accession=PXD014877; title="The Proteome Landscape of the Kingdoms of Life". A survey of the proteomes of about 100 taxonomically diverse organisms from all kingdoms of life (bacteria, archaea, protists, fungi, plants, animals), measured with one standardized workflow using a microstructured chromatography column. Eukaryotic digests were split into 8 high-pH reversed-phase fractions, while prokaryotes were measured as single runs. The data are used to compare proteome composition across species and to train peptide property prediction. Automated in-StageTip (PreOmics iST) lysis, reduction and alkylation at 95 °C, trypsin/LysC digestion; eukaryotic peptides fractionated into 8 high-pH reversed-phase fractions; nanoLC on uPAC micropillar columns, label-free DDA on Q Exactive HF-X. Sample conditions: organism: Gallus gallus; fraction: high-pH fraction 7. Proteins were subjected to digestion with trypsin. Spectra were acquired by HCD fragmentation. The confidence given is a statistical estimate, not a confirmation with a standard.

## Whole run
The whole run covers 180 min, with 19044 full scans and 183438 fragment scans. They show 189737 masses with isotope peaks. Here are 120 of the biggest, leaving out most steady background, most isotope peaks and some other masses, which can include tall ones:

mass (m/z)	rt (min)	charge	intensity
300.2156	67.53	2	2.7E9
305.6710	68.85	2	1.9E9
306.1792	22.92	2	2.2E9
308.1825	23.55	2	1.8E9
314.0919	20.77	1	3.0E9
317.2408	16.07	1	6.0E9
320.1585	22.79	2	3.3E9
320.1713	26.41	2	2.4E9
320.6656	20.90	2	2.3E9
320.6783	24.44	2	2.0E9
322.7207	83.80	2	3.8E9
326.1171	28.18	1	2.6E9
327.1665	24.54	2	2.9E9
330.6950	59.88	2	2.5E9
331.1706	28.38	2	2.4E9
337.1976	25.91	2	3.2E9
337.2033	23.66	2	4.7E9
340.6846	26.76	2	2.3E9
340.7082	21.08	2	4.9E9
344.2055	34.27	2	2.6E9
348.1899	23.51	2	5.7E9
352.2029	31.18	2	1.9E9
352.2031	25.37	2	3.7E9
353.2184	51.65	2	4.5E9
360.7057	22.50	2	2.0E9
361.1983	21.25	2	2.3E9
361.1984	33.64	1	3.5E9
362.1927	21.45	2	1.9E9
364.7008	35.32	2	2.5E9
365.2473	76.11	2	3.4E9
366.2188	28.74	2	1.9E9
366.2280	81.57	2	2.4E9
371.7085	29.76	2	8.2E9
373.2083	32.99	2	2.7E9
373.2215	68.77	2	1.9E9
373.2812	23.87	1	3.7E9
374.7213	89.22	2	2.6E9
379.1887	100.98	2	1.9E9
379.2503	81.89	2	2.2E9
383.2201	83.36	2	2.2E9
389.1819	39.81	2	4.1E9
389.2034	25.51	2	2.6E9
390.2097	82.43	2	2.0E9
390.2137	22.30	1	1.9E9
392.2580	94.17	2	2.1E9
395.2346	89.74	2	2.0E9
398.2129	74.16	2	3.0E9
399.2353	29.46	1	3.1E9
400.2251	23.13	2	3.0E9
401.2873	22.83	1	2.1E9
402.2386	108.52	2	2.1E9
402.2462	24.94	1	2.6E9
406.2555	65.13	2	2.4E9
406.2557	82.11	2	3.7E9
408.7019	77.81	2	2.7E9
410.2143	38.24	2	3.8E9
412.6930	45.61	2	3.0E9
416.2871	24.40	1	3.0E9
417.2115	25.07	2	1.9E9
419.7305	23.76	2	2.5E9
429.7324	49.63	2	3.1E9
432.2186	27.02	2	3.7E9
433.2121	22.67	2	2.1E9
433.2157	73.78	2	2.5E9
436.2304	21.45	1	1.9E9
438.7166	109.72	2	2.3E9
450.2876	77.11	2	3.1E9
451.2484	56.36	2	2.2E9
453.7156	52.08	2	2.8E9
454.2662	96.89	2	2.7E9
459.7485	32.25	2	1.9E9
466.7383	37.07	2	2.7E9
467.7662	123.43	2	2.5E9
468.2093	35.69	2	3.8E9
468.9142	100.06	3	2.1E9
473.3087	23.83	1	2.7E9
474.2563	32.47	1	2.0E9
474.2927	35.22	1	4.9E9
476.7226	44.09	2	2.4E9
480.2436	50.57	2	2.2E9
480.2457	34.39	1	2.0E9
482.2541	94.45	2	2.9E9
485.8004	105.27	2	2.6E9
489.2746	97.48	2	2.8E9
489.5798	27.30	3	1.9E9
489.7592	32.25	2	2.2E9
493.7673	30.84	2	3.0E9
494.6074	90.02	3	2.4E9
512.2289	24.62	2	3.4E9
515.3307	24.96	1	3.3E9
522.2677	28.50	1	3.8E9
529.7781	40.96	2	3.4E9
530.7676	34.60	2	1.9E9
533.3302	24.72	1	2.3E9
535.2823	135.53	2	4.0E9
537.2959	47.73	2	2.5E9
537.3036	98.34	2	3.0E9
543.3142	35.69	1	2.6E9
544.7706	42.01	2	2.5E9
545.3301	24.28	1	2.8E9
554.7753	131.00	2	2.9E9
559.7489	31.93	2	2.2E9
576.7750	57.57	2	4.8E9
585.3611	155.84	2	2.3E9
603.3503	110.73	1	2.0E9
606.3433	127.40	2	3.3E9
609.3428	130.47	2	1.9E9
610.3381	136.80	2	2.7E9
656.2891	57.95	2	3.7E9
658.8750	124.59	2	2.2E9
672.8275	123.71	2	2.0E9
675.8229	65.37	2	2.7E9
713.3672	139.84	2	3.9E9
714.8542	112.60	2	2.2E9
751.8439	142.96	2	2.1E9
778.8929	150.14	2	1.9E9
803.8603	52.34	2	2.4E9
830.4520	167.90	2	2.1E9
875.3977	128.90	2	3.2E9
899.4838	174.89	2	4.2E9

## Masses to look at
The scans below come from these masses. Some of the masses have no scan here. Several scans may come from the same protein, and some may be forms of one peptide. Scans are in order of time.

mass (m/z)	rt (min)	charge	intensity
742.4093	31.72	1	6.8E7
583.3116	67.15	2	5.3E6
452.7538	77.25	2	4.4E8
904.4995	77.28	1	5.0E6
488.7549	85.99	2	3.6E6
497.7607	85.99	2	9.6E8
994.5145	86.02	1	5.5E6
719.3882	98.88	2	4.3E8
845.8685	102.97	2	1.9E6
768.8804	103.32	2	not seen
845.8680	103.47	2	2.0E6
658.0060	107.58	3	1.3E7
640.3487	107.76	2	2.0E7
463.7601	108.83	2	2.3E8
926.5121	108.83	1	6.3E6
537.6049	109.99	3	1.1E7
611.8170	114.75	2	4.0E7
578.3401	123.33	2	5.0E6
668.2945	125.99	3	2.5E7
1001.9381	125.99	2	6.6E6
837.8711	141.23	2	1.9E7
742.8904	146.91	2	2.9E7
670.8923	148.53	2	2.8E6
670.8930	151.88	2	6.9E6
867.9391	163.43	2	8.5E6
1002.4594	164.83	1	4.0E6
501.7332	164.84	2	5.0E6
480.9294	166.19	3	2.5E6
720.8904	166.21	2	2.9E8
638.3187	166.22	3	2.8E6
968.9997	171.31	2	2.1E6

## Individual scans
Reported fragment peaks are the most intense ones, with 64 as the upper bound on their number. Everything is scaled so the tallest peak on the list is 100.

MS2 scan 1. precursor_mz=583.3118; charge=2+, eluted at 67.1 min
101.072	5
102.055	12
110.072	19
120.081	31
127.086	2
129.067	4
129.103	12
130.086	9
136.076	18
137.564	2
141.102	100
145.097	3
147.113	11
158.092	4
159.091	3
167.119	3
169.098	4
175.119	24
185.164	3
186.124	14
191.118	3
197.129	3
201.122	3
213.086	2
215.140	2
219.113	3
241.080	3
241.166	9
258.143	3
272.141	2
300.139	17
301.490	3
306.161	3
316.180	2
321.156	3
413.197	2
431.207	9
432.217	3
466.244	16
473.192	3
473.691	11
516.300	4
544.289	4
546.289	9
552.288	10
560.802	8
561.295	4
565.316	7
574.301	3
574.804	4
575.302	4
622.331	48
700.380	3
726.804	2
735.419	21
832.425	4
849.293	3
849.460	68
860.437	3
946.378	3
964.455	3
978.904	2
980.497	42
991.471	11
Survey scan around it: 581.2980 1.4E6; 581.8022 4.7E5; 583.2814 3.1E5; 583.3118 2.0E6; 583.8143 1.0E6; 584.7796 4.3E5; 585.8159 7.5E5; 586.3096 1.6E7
Labelled peaks:
  175.119 y1
  466.244 y4
  565.316 y5
  622.331 y6
  735.419 y7
  849.460 y8
  980.497 y9
  431.207 b3
  544.289 b4
  700.380 b6
  158.092 y1-NH3
  321.156 y2-NH3
  832.425 y8-NH3
  300.139 b2-NH3
  413.197 b3-H2O
  516.300 a4
  574.301 p-H2O^2
  574.804 p-NH3^2
  101.072 internal GA-CO
  129.067 internal GA
  136.076 immonium Y
  575.302 p-NH3^2 isotope
Match: K[Carbamidomethyl]MNLGVGAYR (0.75); [Carbamidomethyl]-KMNLGVGAYR (0.15)
Localization is not certain.
Protein: Aspartate aminotransferase, mitochondrial (GOT2, P00508) (or a close relative)

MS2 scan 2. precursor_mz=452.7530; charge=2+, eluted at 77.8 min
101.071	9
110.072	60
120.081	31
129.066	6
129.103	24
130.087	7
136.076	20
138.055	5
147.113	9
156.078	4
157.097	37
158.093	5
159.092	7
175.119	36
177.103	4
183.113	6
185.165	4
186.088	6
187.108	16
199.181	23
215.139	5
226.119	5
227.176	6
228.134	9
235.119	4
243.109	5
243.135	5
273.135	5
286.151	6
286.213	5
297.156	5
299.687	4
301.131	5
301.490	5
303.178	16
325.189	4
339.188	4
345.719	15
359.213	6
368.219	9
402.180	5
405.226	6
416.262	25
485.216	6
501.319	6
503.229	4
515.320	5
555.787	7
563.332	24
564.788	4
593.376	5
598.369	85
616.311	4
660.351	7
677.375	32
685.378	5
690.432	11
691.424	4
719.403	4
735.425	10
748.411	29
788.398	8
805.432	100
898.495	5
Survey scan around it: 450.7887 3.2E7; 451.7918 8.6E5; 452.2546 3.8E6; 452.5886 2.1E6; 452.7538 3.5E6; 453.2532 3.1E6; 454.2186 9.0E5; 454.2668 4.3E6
Labelled peaks:
  175.119 y1
  303.178 y2
  416.262 y3
  563.332 y4
  677.375 y5
  339.188 y5^2
  748.411 y6
  805.432 y7
  157.097 b2
  228.134 b3
  158.093 y1-NH3
  286.151 y2-NH3
  660.351 y5-NH3
  129.103 a2
  129.066 internal GA
  186.088 internal AN
  243.109 internal GAN
  101.071 immonium Q
  120.081 immonium F
Match: VGANFLQR (0.99)
Protein: Aspartate aminotransferase, mitochondrial (GOT2, P00508)

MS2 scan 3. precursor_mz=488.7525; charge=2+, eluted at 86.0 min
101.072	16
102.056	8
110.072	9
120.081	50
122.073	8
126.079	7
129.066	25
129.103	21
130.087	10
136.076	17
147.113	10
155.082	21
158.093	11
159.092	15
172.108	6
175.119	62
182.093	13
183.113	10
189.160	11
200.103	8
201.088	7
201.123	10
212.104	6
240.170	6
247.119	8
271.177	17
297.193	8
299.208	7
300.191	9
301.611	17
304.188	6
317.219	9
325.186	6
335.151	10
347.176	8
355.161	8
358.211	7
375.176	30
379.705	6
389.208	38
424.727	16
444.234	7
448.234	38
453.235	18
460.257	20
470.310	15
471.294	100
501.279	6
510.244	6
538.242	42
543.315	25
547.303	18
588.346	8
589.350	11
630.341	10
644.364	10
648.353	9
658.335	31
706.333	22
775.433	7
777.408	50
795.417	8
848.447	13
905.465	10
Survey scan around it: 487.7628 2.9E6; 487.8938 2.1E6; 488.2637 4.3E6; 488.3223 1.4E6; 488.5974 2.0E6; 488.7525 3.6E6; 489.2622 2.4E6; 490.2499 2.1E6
Labelled peaks:
  175.119 y1
  335.151 y2
  448.234 y3
  547.303 y4
  630.341 y5
  777.408 y6
  389.208 y6^2
  848.447 y7
  424.727 y7^2
  905.465 y8
  453.235 y8^2
  129.066 b2
  200.103 b3
  347.176 b4
  158.093 y1-NH3
  444.234 y8-H2O^2
  182.093 b3-H2O
  101.072 a2
  172.108 a3
  183.113 internal T[Dehydrated]V
  120.081 immonium F
Match: AGAFT[Dehydrated]VIC[Carbamidomethyl]R (0.85); none of these (0.15)
Protein: Aspartate aminotransferase, mitochondrial (GOT2, P00508)

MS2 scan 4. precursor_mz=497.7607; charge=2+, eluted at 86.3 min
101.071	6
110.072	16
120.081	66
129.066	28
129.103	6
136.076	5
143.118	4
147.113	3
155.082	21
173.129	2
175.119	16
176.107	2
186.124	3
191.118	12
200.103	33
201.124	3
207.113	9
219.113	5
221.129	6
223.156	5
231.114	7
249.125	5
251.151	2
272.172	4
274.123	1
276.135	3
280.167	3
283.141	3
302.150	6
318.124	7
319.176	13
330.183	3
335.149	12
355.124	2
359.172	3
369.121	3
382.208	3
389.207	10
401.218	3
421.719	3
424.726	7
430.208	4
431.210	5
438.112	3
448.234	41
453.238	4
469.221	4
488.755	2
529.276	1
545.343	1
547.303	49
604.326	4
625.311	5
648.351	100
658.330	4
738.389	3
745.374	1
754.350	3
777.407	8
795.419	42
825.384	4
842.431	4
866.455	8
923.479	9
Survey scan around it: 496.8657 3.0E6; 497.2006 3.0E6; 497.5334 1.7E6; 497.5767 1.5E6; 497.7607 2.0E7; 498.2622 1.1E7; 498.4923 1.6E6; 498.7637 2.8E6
Compared with scan 3, the neutral mass is about 18.02 Da heavier. Recurring here: that scan's b2, b3, y1, y2, y3 and y4. Shifted by that mass: scan 3's y5 to 648.351, y6 to 795.419, y7 to 866.455, y8 to 923.479.
Labelled peaks:
  175.119 y1
  335.149 y2
  448.234 y3
  547.303 y4
  648.351 y5
  795.419 y6
  866.455 y7
  923.479 y8
  129.066 b2
  200.103 b3
  318.124 y2-NH3
  431.210 y3-NH3
  777.407 y6-H2O
  389.207 y6-H2O^2
  424.726 y7-H2O^2
  453.238 y8-H2O^2
  430.208 b5-H2O
  529.276 b6-H2O
  101.071 a2
  488.755 p-H2O^2
  173.129 internal TV-CO
  191.118 internal AF-CO
  201.124 internal TV
  219.113 internal AF
  221.129 internal FT-CO
  231.114 internal FT-H2O
  249.125 internal FT
  274.123 internal IC[Carbamidomethyl]
  276.135 internal GAF
  120.081 immonium F
Match: AGAFTVIC[Carbamidomethyl]R (0.99)
Protein: Aspartate aminotransferase, mitochondrial (GOT2, P00508)

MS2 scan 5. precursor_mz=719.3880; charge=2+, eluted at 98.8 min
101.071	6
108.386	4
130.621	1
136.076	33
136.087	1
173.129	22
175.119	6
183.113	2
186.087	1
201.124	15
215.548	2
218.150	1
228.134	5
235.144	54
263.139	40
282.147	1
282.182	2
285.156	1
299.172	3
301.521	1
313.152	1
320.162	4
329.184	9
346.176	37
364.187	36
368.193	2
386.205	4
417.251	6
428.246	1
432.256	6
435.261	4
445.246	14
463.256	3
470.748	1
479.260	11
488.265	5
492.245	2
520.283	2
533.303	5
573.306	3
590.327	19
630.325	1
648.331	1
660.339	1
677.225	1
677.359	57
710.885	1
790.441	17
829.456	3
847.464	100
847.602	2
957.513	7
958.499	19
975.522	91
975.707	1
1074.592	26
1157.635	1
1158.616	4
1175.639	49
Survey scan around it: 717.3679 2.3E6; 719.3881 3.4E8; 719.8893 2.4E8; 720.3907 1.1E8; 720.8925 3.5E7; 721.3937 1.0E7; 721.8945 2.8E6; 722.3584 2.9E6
Labelled peaks:
  175.119 y1
  432.256 y4
  533.303 y5
  590.327 y6
  677.359 y7
  790.441 y8
  847.464 y9
  975.522 y10
  488.265 y10^2
  1074.592 y11
  1175.639 y12
  263.139 b2
  364.187 b3
  463.256 b4
  648.331 b6
  829.456 y9-H2O
  957.513 y10-H2O
  958.499 y10-NH3
  479.260 y10-H2O^2
  1157.635 y12-H2O
  1158.616 y12-NH3
  346.176 b3-H2O
  445.246 b4-H2O
  573.306 b5-H2O
  630.325 b6-H2O
  235.144 a2
  435.261 a4
  173.129 internal VT-CO
  183.113 internal VT-H2O
  186.087 internal QG
  201.124 internal VT
  228.134 internal VQ
  285.156 internal VQG
  299.172 internal QGI
  329.184 internal TVQ
  386.205 internal TVQG
  101.071 immonium Q
  136.076 immonium Y
Match: YVTVQGISGTGSLR (0.99)
Protein: Aspartate aminotransferase, mitochondrial (GOT2, P00508)

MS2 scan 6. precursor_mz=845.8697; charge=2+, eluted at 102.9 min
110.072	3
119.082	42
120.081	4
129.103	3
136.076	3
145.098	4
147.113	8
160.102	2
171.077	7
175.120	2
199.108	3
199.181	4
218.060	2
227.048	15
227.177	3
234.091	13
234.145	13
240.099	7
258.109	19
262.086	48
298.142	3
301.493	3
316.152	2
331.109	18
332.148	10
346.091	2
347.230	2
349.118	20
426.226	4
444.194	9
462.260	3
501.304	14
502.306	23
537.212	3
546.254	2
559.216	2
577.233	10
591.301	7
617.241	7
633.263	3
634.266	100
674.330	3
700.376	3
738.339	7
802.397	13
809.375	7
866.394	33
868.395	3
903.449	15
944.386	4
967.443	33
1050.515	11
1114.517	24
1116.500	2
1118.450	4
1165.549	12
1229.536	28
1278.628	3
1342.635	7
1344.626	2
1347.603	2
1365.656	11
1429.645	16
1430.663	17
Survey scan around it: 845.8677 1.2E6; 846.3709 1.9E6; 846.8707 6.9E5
Labelled peaks:
  147.113 y1
  234.145 y2
  347.230 y3
  462.260 y4
  591.301 y5
  738.339 y6
  809.375 y7
  866.394 y8
  967.443 y9
  1114.517 y10
  1229.536 y11
  1342.635 y12
  1429.645 y13
  262.086 b2
  349.118 b3
  577.233 b5
  129.103 y1-H2O
  802.397 y8-CH4SO
  903.449 y9-CH4SO
  1050.515 y10-CH4SO
  1165.549 y11-CH4SO
  1278.628 y12-CH4SO
  1365.656 y13-CH4SO
  331.109 b3-H2O
  444.194 b4-H2O
  559.216 b5-H2O
  234.091 a2
  298.142 internal SLD-H2O
  316.152 internal SLD
  120.081 immonium F
Match: TC[Carbamidomethyl]SLDFTGAM[Oxidation]EDISK (0.99)
Protein: Aspartate aminotransferase, mitochondrial (GOT2, P00508)

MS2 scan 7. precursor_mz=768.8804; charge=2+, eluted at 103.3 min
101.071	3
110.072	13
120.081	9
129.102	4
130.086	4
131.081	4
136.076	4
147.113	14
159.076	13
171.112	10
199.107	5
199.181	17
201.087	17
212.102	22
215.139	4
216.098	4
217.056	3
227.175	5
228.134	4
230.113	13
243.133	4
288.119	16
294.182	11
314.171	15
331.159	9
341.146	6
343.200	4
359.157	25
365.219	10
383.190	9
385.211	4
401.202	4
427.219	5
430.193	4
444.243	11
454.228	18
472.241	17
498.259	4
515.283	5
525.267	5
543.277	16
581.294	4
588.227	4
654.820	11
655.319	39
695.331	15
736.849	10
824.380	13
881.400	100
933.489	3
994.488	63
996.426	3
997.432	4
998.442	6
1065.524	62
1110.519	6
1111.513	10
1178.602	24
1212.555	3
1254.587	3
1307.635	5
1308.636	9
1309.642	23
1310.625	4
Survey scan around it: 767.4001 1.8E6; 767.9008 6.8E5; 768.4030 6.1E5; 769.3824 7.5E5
Labelled peaks:
  147.113 y1
  294.182 y2
  365.219 y3
  581.294 y5
  695.331 y6
  824.380 y7
  881.400 y8
  994.488 y9
  1065.524 y10
  1178.602 y11
  159.076 b2
  230.113 b3
  359.157 b4
  472.241 b5
  543.277 b6
  129.102 y1-H2O
  130.086 y1-NH3
  212.102 b3-H2O
  341.146 b4-H2O
  454.228 b5-H2O
  525.267 b6-H2O
  131.081 a2
  331.159 a4
  444.243 a5
  515.283 a6
  171.112 internal LG
  201.087 internal AE
  215.139 internal EL-CO
  243.133 internal EL
  288.119 internal SAE
  314.171 internal AEL
  385.211 internal AELA
  401.202 internal SAEL
  120.081 immonium F
Match: ASAELALGENSEAFK (0.99)
Protein: Aspartate aminotransferase, mitochondrial (GOT2, P00508)

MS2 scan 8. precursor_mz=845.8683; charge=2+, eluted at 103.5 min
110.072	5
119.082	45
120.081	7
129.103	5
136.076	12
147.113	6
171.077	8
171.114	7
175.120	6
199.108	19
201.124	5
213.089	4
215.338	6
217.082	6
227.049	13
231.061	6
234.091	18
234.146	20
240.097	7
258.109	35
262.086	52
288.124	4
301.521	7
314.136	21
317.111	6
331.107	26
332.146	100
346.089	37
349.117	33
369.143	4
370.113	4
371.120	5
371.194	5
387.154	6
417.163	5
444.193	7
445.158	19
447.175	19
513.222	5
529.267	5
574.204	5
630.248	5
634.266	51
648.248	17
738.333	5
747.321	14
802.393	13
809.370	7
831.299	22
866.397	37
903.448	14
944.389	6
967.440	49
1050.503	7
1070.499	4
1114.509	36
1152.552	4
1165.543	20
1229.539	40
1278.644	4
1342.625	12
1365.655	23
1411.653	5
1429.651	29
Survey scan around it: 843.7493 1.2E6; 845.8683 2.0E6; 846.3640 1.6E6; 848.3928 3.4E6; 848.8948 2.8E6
The same precursor as scan 6. The peaks in common include that scan's y6, y7, y8, y9, y10, y11, y12 and y13.
Labelled peaks:
  147.113 y1
  234.146 y2
  738.333 y6
  809.370 y7
  866.397 y8
  967.440 y9
  1114.509 y10
  1229.539 y11
  1342.625 y12
  1429.651 y13
  262.086 b2
  349.117 b3
  129.103 y1-H2O
  802.393 y8-CH4SO
  903.448 y9-CH4SO
  1165.543 y11-CH4SO
  1365.655 y13-CH4SO
  1411.653 y13-H2O
  331.107 b3-H2O
  444.193 b4-H2O
  234.091 a2
  120.081 immonium F
Match: TC[Carbamidomethyl]SLDFTGAM[Oxidation]EDISK (0.99)
Protein: Aspartate aminotransferase, mitochondrial (GOT2, P00508)

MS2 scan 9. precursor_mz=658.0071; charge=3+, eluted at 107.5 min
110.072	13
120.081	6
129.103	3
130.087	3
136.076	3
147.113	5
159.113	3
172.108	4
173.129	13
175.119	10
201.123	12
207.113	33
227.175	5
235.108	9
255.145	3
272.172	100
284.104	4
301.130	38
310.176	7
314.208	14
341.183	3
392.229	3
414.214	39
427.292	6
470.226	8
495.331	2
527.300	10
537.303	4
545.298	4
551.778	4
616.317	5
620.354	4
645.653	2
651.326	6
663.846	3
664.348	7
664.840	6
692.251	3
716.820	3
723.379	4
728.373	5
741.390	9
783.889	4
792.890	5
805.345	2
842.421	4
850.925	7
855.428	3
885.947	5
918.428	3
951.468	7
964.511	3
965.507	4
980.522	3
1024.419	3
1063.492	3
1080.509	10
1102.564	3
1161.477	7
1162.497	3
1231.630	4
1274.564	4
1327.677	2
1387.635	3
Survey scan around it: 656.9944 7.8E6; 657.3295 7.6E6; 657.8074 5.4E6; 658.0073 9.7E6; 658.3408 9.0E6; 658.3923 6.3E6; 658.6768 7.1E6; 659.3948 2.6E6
Labelled peaks: nothing assigned
Match: no reliable match

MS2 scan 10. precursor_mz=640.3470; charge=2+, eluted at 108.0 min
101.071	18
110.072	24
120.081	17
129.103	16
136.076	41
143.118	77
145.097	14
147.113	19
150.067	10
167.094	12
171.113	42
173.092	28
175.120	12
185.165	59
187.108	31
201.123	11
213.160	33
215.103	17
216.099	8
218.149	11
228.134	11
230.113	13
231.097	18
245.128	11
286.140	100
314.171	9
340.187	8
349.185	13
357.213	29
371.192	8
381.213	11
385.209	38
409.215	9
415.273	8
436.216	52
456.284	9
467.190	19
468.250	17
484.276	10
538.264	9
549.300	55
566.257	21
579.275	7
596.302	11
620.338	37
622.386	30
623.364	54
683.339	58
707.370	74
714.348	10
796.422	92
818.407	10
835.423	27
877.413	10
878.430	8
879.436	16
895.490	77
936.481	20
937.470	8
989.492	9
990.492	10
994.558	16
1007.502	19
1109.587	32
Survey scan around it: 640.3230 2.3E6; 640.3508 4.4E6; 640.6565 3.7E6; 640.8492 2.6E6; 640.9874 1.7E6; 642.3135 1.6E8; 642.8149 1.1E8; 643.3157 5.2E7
Labelled peaks:
  147.113 y1
  218.149 y2
  381.213 y3
  468.250 y4
  596.302 y5
  683.339 y6
  796.422 y7
  895.490 y8
  994.558 y9
  1109.587 y10
  171.113 b2
  286.140 b3
  385.209 b4
  484.276 b5
  129.103 y1-H2O
  201.123 y2-NH3
  579.275 y5-NH3
  143.118 a2
  357.213 a4
  456.284 a5
  185.165 internal VL-CO
  187.108 internal DV-CO
  213.160 internal VL
  215.103 internal DV
  216.099 internal SQ
  314.171 internal DVV
  101.071 immonium Q
  136.076 immonium Y
Match: GIDVVLSQSYAK (0.99)
Protein: Aspartate aminotransferase, mitochondrial (GOT2, P00508)

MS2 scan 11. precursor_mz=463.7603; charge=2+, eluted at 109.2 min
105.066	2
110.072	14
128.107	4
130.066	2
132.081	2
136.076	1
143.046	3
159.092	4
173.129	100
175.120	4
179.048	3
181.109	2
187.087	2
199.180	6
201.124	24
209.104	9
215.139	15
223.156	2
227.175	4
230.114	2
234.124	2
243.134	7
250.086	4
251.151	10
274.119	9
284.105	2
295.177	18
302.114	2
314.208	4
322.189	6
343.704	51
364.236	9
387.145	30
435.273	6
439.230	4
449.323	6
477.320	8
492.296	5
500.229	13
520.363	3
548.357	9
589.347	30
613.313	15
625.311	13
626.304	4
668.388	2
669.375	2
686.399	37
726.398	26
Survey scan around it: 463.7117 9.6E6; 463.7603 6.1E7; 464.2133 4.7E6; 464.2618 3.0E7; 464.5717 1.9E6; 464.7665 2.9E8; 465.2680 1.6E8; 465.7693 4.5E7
Labelled peaks:
  179.048 y1
  250.086 y2
  387.145 y3
  500.229 y4
  613.313 y5
  726.398 y6
  201.124 b2
  314.208 b3
  173.129 a2
  181.109 internal HA-CO
  199.180 internal II-CO
  209.104 internal HA
  223.156 internal LH-CO
  227.175 internal II
  251.151 internal LH
  322.189 internal LHA
  364.236 internal LLH
  435.273 internal LLHA
  477.320 internal ILLH
  110.072 immonium H
Match: SIILLHAC[Carbamidomethyl] (0.99)
Protein: Aspartate aminotransferase, mitochondrial (GOT2, P00508) (or a close relative)

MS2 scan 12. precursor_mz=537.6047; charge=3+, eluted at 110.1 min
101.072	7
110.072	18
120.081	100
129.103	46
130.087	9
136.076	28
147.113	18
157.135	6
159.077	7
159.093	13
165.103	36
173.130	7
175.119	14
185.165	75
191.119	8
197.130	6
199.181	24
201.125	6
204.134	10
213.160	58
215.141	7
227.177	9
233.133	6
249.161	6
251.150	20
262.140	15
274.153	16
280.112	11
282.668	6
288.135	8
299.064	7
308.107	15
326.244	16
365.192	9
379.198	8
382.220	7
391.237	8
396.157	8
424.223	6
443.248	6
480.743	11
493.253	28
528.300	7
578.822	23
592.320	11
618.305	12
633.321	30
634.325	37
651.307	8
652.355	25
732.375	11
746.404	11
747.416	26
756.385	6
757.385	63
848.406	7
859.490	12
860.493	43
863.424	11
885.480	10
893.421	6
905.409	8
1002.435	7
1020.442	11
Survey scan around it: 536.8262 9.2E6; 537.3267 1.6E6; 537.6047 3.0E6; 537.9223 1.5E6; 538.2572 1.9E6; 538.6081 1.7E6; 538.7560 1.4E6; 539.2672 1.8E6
Labelled peaks:
  175.119 y1
  757.385 y6
  379.198 y6^2
  885.480 y7
  443.248 y7^2
  528.300 y9^2
  578.822 y10^2
  652.355 y11^2
  732.375 y12^2
  308.107 b2
  280.112 a2
  101.072 immonium Q
  120.081 immonium F
Match: FC[Carbamidomethyl]FTGLKPEQVER (0.85); FC[Carbamidomethyl]FTGIKPEQVER (0.10)
These differ only by I and L, which have the same mass.
Protein: Aspartate aminotransferase, mitochondrial (GOT2, P00508) (or a close relative)

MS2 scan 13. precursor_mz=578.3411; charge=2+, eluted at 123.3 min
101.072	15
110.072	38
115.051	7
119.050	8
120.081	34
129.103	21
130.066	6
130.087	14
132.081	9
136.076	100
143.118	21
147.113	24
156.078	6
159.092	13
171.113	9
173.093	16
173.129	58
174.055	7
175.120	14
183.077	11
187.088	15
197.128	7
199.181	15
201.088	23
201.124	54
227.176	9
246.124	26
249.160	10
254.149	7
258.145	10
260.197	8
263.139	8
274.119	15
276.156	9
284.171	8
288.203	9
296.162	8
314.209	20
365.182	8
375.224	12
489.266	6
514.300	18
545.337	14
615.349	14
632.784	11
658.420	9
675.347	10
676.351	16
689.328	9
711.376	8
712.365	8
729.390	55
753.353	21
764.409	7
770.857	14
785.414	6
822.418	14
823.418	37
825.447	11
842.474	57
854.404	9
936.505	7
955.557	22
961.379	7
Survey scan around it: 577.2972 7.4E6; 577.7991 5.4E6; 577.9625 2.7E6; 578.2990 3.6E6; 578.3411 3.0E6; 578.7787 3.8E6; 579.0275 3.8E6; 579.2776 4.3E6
Labelled peaks:
  175.120 y1
  288.203 y2
  514.300 y4
  615.349 y5
  729.390 y6
  842.474 y7
  955.557 y8
  201.124 b2
  314.209 b3
  711.376 y6-H2O
  712.365 y6-NH3
  825.447 y7-NH3
  173.129 a2
Match: SLILNTPELR (0.99)
Protein: Aspartate aminotransferase, mitochondrial (GOT2, P00508)

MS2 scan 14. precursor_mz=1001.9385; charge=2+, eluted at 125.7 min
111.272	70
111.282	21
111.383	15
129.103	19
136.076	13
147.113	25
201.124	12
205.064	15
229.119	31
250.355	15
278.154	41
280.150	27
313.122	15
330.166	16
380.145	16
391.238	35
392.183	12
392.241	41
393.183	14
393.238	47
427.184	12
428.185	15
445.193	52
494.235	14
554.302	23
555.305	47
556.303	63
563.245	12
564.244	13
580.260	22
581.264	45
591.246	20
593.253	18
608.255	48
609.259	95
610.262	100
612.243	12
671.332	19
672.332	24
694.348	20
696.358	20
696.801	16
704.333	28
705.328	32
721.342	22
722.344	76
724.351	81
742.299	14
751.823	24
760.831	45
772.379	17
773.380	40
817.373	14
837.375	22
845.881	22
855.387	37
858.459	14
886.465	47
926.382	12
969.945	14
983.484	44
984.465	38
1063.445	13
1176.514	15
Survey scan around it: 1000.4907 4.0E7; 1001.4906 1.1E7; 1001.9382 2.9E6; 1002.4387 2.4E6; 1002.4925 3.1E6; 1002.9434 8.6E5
Labelled peaks:
  313.122 y2
  612.243 b6
  926.382 b8
  1063.445 b9
  1176.514 b10
  696.801 b12^2
  760.831 b13^2
  817.373 b14^2
  845.881 b15^2
  580.260 b10-NH3^2
  751.823 b13-H2O^2
  837.375 b15-NH3^2
  969.945 p-CH4SO^2
Match: EGSSHNWQHITDQIGM[Oxidation]F (0.90)
Protein: Aspartate aminotransferase, mitochondrial (GOT2, P00508)

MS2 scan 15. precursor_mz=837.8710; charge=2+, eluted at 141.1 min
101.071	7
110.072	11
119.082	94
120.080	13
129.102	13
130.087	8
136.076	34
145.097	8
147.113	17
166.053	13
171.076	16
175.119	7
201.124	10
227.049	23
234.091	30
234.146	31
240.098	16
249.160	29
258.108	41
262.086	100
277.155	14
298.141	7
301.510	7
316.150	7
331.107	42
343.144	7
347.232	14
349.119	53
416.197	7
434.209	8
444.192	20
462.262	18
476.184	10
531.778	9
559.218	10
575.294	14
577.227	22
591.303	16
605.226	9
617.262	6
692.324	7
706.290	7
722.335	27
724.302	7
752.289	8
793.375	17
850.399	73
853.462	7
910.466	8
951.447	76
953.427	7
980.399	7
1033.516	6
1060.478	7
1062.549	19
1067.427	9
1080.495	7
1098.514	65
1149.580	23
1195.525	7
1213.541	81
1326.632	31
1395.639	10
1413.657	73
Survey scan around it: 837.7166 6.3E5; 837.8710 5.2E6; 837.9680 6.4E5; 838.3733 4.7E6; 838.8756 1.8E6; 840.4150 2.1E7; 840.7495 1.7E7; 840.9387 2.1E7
Against scan 8, this peptide measures about 15.99 Da lighter. Shared peaks include scan 8's b2, b3, y1 and y2. Moved by the same mass: that scan's y6 to 722.335, y7 to 793.375, y8 to 850.399, y9 to 951.447, y10 to 1098.514.
Labelled peaks:
  147.113 y1
  234.146 y2
  347.232 y3
  462.262 y4
  591.303 y5
  722.335 y6
  793.375 y7
  850.399 y8
  951.447 y9
  1098.514 y10
  1213.541 y11
  1326.632 y12
  1413.657 y13
  262.086 b2
  349.119 b3
  577.227 b5
  724.302 b6
  129.102 y1-H2O
  130.087 y1-NH3
  1080.495 y10-H2O
  1195.525 y11-H2O
  1395.639 y13-H2O
  331.107 b3-H2O
  444.192 b4-H2O
  559.218 b5-H2O
  706.290 b6-H2O
  234.091 a2
  201.124 internal SL
  298.141 internal SLD-H2O
  316.150 internal SLD
  476.184 internal C[Carbamidomethyl]SLD
  120.080 immonium F
Match: TC[Carbamidomethyl]SLDFTGAMEDISK (0.99)
Protein: Aspartate aminotransferase, mitochondrial (GOT2, P00508)

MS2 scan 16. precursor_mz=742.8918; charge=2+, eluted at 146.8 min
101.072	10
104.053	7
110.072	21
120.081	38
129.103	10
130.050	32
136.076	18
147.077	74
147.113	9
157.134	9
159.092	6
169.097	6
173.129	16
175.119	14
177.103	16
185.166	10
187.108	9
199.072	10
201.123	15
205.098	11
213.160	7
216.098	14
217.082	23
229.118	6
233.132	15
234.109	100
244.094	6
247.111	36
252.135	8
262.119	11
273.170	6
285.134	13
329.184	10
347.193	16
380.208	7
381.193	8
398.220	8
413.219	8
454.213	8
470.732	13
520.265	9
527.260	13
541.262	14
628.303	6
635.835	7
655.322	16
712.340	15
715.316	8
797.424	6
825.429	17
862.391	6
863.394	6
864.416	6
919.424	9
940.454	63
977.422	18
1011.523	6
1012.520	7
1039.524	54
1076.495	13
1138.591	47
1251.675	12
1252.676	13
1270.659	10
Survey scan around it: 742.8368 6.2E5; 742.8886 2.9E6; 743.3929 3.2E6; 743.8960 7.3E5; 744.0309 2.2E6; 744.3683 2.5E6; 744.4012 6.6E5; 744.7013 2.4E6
Labelled peaks:
  147.077 y1
  234.109 y2
  347.193 y3
  285.134 b2
  398.220 b3
  527.260 b4
  655.322 b5
  712.340 b6
  825.429 b7
  413.219 b7^2
  940.454 b8
  470.732 b8^2
  1039.524 b9
  520.265 b9^2
  1138.591 b10
  1251.675 b11
  130.050 y1-NH3
  216.098 y2-H2O
  217.082 y2-NH3
  329.184 y3-H2O
  380.208 b3-H2O
  1011.523 a9
  173.129 internal LS-CO
  185.166 internal VL-CO
  201.123 internal LS
  213.160 internal VL
  229.118 internal ID
  101.072 immonium Q
  110.072 immonium H
  120.081 immonium F
  1012.520 a9 isotope
  1252.676 b11 isotope
Match: HFIEQGIDVVLSQ (0.99)
Protein: Aspartate aminotransferase, mitochondrial (GOT2, P00508)

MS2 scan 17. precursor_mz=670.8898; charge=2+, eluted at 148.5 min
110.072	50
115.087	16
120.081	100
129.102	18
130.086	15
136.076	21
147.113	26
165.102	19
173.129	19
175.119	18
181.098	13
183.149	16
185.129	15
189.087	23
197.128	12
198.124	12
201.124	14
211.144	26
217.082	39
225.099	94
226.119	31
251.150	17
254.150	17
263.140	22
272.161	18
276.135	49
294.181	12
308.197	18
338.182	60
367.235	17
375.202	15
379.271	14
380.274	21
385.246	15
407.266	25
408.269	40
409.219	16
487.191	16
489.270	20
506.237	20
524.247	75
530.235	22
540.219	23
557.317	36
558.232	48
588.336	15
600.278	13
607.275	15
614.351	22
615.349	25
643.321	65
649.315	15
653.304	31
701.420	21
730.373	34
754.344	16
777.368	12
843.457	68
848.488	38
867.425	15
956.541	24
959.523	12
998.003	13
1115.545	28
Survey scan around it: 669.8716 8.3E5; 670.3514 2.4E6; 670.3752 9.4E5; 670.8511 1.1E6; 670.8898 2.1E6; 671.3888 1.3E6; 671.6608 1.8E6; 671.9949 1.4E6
Labelled peaks:
  175.119 y1
  615.349 y5
  730.373 y6
  843.457 y7
  956.541 y8
  614.351 y11^2
  185.129 b2
  272.161 b3
  385.246 b4
  254.150 b3-H2O
  367.235 b4-H2O
Match: IASLILN[Deamidated]TPELR (0.99)
Protein: Aspartate aminotransferase, mitochondrial (GOT2, P00508)

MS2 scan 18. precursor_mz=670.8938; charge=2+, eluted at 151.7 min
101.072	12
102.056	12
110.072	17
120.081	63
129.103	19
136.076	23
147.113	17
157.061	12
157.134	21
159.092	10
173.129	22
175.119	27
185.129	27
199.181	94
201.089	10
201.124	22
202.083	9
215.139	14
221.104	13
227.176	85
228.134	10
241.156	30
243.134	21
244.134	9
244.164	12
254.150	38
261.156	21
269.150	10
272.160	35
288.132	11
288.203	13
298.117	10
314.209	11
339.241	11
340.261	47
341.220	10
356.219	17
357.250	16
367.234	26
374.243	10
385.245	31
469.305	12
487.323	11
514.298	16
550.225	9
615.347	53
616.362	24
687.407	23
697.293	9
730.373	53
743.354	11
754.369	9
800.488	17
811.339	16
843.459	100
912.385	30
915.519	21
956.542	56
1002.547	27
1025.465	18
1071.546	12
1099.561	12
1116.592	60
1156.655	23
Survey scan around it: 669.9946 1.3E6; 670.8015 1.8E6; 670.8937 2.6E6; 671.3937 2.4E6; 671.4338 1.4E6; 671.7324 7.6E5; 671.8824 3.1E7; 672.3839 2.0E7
The same precursor as scan 17, but 3 min later. Recurring here: that scan's b2, b3, b4, y1, y5, y6, y7 and y8.
Labelled peaks:
  175.119 y1
  288.203 y2
  514.298 y4
  615.347 y5
  730.373 y6
  843.459 y7
  956.542 y8
  1156.655 y10
  185.129 b2
  272.160 b3
  385.245 b4
  254.150 b3-H2O
  367.234 b4-H2O
  157.134 a2
  244.164 a3
  357.250 a4
  314.209 internal SLI
  340.261 internal LIL
  102.056 immonium E
Match: IASLILN[Deamidated]TPELR (0.99)
Protein: Aspartate aminotransferase, mitochondrial (GOT2, P00508)

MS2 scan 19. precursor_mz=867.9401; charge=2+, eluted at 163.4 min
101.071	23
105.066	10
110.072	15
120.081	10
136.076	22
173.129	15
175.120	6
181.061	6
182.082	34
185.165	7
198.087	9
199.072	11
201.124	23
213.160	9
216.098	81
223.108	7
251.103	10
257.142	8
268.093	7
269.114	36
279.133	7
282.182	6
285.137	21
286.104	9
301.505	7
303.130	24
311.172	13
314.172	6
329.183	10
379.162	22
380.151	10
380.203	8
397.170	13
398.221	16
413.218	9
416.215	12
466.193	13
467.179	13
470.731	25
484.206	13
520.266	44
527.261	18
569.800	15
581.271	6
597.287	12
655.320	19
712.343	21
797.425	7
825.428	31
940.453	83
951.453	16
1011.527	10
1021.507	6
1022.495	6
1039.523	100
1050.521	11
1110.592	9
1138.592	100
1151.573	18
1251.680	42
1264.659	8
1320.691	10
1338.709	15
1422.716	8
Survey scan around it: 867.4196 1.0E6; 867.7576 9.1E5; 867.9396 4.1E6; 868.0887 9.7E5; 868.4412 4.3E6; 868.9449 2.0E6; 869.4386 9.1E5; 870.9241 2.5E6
Against scan 16, this peptide measures about 250.10 Da heavier. Recurring here: that scan's b7, b7^2, b8, b8^2, b9, b9^2, b10 and b11. Shifted by that mass: that scan's y1 to 397.170 (y3 here), y2 to 484.206 (y4 here), y3 to 597.287 (y5 here).
Labelled peaks:
  182.082 y1
  269.114 y2
  397.170 y3
  484.206 y4
  597.287 y5
  285.137 b2
  398.221 b3
  527.261 b4
  655.320 b5
  712.343 b6
  825.428 b7
  413.218 b7^2
  940.453 b8
  470.731 b8^2
  1039.523 b9
  520.266 b9^2
  1138.592 b10
  569.800 b10^2
  1251.680 b11
  1338.709 b12
  251.103 y2-H2O
  379.162 y3-H2O
  466.193 y4-H2O
  467.179 y4-NH3
  1021.507 b9-H2O
  1022.495 b9-NH3
  1320.691 b12-H2O
  257.142 a2
  1011.527 a9
  1110.592 a10
  173.129 internal LS-CO
  185.165 internal VL-CO
  198.087 internal SQ-H2O
  201.124 internal LS
  213.160 internal VL
  216.098 internal SQ
  303.130 internal SQS
  311.172 internal LSQ-H2O
  314.172 internal DVV
  329.183 internal LSQ
  416.215 internal LSQS
  101.071 immonium Q
  110.072 immonium H
  120.081 immonium F
  136.076 immonium Y
Match: HFIEQGIDVVLSQSY (0.99)
Protein: Aspartate aminotransferase, mitochondrial (GOT2, P00508)

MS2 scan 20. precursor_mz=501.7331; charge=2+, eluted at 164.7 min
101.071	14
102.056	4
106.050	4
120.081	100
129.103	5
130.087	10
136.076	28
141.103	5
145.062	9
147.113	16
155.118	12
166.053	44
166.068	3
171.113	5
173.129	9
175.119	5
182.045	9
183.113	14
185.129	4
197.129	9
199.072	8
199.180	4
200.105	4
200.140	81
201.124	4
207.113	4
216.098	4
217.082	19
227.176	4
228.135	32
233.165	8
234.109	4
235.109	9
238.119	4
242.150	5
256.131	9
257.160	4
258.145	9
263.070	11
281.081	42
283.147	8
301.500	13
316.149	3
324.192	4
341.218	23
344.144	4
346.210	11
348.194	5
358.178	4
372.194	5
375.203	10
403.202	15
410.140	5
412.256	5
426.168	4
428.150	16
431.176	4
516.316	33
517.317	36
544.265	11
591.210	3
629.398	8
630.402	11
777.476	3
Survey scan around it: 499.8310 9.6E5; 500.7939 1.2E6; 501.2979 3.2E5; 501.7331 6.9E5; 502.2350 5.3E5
Labelled peaks:
  166.053 y1
  281.081 y2
  428.150 y3
  591.210 y4
  228.135 b2
  341.218 b3
  412.256 b4
  102.056 y1-CH4SO
  217.082 y2-CH4SO
  263.070 y2-H2O
  410.140 y3-H2O
  324.192 b3-NH3
  200.140 a2
  185.129 internal LA
  199.180 internal LL-CO
  207.113 internal AY-CO
  227.176 internal LL
  235.109 internal AY
  348.194 internal LAY
  426.168 internal YFD
  120.081 immonium F
  136.076 immonium Y
Match: NLLAYFDM[Oxidation] (0.99)
Protein: Aspartate aminotransferase, mitochondrial (GOT2, P00508)

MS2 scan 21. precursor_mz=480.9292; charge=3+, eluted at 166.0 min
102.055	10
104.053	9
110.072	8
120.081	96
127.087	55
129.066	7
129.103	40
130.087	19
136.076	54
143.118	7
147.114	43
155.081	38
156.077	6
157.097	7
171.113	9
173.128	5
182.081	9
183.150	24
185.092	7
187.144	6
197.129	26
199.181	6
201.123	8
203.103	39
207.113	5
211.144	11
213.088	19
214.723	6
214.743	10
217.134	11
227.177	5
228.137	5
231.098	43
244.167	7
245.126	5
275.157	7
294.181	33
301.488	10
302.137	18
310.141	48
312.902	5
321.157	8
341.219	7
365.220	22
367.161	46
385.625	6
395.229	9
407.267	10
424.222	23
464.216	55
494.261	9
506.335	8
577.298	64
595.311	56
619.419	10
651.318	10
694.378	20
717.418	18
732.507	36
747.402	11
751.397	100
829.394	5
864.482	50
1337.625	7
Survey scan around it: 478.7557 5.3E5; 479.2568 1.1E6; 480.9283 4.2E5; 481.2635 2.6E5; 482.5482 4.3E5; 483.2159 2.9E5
Labelled peaks:
  147.114 y1
  294.181 y2
  365.220 y3
  494.261 y4
  595.311 y5
  694.378 y6
  751.397 y7
  864.482 y8
  155.081 b2
  367.161 b4
  464.216 b5
  577.298 b6
  747.402 b8
  129.103 y1-H2O
  130.087 y1-NH3
  127.087 a2
  143.118 internal LG-CO
  157.097 internal GV
  171.113 internal LG
  173.128 internal VT-CO
  183.150 internal PI-CO
  185.092 internal PD-CO
  199.181 internal IL-CO
  201.123 internal VT
  203.103 internal TE-CO
  211.144 internal PI
  213.088 internal PD
  227.177 internal IL
  231.098 internal TE
  302.137 internal TEA
  310.141 internal PPD
  102.055 immonium E
  120.081 immonium F
Match: GPPDPILGVTEAFK (0.99)
Protein: Aspartate aminotransferase, mitochondrial (GOT2, P00508) (or a close relative)

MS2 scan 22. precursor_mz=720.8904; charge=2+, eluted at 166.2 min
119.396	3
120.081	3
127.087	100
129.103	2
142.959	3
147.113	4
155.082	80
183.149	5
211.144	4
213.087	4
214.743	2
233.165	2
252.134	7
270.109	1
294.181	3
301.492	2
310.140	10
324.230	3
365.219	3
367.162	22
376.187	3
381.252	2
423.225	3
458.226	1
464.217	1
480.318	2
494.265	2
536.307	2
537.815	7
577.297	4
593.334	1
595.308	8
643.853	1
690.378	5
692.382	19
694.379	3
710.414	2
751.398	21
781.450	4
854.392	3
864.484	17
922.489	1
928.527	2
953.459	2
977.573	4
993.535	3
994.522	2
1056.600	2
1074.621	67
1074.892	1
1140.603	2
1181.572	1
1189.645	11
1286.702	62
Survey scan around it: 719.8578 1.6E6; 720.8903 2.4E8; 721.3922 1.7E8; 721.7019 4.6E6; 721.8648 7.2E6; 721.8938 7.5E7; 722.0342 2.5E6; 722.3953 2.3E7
The same neutral mass as scan 21, at another charge and at about the same time. Shared peaks include scan 21's y1, y2, y3, y4, y5, y6, y7 and y8.
Labelled peaks:
  147.113 y1
  294.181 y2
  365.219 y3
  494.265 y4
  595.308 y5
  694.379 y6
  751.398 y7
  864.484 y8
  977.573 y9
  1074.621 y10
  537.815 y10^2
  1189.645 y11
  1286.702 y12
  643.853 y12^2
  692.382 y13^2
  155.082 b2
  252.134 b3
  367.162 b4
  464.217 b5
  577.297 b6
  690.378 b7
  129.103 y1-H2O
  1056.600 y10-H2O
  127.087 a2
  183.149 internal PI-CO
  211.144 internal PI
  213.087 internal PD
  310.140 internal PPD
  324.230 internal PIL
  381.252 internal PILG
  423.225 internal PDPI
  480.318 internal PILGV
  536.307 internal PDPIL
  593.334 internal PDPILG
  120.081 immonium F
Match: GPPDPILGVTEAFK (0.99)
Protein: Aspartate aminotransferase, mitochondrial (GOT2, P00508) (or a close relative)

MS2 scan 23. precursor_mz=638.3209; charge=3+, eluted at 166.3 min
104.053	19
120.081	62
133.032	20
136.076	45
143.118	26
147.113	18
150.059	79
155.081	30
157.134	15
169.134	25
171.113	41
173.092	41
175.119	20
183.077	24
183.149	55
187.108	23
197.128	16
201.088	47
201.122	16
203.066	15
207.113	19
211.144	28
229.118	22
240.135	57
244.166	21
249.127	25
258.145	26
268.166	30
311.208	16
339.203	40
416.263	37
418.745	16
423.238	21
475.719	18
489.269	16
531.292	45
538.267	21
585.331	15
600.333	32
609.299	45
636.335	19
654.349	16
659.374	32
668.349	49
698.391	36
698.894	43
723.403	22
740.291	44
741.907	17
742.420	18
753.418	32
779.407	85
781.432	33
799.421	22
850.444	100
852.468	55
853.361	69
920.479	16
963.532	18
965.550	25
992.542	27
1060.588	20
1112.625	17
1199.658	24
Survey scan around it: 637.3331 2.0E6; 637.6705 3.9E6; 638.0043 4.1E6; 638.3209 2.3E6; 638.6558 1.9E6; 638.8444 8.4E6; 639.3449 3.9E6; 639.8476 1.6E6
Labelled peaks:
  175.119 y1
  423.238 y3
  538.267 y4
  609.299 y5
  779.407 y7
  850.444 y8
  963.532 y9
  1060.588 y10
  740.291 b5
  853.361 b6
  475.719 b7^2
  339.203 internal PIAG
  104.053 immonium M
  120.081 immonium F
  136.076 immonium Y
Match: M[Oxidation]DK[Carbamidomethyl]EYLPIAGLADFTR (0.55); [Carbamidomethyl]-M[Oxidation]DKEYLPIAGLADFTR (0.10); M[Oxidation]DKE[Carbamidomethyl]YLPIAGLADFTR (0.05); none of these (0.30)
Localization is not certain.
Protein: Aspartate aminotransferase, mitochondrial (GOT2, P00508), if the peptide is right

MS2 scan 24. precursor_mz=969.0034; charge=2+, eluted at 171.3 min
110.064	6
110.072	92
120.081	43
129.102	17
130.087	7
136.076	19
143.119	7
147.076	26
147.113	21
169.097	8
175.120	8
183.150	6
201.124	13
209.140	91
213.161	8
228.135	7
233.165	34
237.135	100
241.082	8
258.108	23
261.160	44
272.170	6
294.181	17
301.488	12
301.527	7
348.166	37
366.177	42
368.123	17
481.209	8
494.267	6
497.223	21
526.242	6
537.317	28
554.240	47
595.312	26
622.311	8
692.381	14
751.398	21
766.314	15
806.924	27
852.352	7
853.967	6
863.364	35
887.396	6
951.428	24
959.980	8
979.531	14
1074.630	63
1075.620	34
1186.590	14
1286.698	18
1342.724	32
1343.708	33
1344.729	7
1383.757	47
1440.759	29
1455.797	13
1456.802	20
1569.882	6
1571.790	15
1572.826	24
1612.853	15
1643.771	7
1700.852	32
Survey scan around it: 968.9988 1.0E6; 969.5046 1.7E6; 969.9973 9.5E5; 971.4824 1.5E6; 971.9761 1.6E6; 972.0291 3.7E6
Against scan 22, the neutral mass is about 496.23 Da heavier. The peaks in common include scan 22's y1, y2, y4, y5, y7, y10, y12 and y13^2. Moved by the same mass: that scan's b7 to 1186.590 (b11 here).
Labelled peaks:
  147.113 y1
  294.181 y2
  494.267 y4
  595.312 y5
  751.398 y7
  1074.630 y10
  1286.698 y12
  1383.757 y13
  692.381 y13^2
  1440.759 y14
  1700.852 y16
  237.135 b2
  366.177 b3
  497.223 b4
  554.240 b5
  863.364 b8
  1186.590 b11
  622.311 b12^2
  129.102 y1-H2O
  130.087 y1-NH3
  348.166 b3-H2O
  209.140 a2
  526.242 a5
  959.980 p-H2O^2
  201.124 internal VT
  110.072 immonium H
  120.081 immonium F
Match: HVEMGPPDPILGVTEAFK (0.90)
Protein: Aspartate aminotransferase, mitochondrial (GOT2, P00508)

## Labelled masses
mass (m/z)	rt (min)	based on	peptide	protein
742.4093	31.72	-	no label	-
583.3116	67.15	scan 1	K[Carbamidomethyl]MNLGVGAYR (site uncertain)	GOT2 (or a close relative)
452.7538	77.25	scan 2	VGANFLQR	GOT2
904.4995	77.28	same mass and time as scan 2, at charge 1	VGANFLQR	GOT2
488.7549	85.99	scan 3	AGAFT[Dehydrated]VIC[Carbamidomethyl]R	GOT2
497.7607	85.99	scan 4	AGAFTVIC[Carbamidomethyl]R	GOT2
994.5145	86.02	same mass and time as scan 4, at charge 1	AGAFTVIC[Carbamidomethyl]R	GOT2
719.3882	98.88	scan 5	YVTVQGISGTGSLR	GOT2
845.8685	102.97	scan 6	TC[Carbamidomethyl]SLDFTGAM[Oxidation]EDISK	GOT2
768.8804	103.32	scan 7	ASAELALGENSEAFK	GOT2
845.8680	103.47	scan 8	TC[Carbamidomethyl]SLDFTGAM[Oxidation]EDISK	GOT2
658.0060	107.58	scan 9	no label	-
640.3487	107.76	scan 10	GIDVVLSQSYAK	GOT2
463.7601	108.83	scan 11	SIILLHAC[Carbamidomethyl]	GOT2 (or a close relative)
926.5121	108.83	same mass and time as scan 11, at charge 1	SIILLHAC[Carbamidomethyl]	GOT2 (or a close relative)
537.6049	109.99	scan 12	FC[Carbamidomethyl]FTGLKPEQVER	GOT2 (or a close relative)
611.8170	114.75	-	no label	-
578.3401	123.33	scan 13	SLILNTPELR	GOT2
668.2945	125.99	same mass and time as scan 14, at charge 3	EGSSHNWQHITDQIGM[Oxidation]F	GOT2
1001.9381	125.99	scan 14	EGSSHNWQHITDQIGM[Oxidation]F	GOT2
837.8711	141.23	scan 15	TC[Carbamidomethyl]SLDFTGAMEDISK	GOT2
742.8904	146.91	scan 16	HFIEQGIDVVLSQ	GOT2
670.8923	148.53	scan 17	IASLILN[Deamidated]TPELR	GOT2
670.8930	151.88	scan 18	IASLILN[Deamidated]TPELR	GOT2
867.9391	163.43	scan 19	HFIEQGIDVVLSQSY	GOT2
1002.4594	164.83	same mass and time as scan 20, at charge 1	NLLAYFDM[Oxidation]	GOT2
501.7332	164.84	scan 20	NLLAYFDM[Oxidation]	GOT2
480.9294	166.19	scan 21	GPPDPILGVTEAFK	GOT2 (or a close relative)
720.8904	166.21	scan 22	GPPDPILGVTEAFK	GOT2 (or a close relative)
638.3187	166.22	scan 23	M[Oxidation]DK[Carbamidomethyl]EYLPIAGLADFTR (uncertain)	GOT2, if the peptide is right
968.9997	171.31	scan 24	HVEMGPPDPILGVTEAFK	GOT2

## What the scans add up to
- Scans 1, 2, 3, 4, 5, 6, 7, 8, 10, 11, 12, 13, 14, 15, 16, 17, 18, 19, 20, 21, 22 and 24: 17 peptides of Aspartate aminotransferase, mitochondrial (GOT2, P00508). These scans cover residues 28-45, 52-61, 101-115, 119-140, 179-193, 198-205, 230-237, 256-272, 281-289, 319-330 and 358-386 of its 423 residues. 4 of the peptides could also come from a close relative. Scan 23 may belong here too.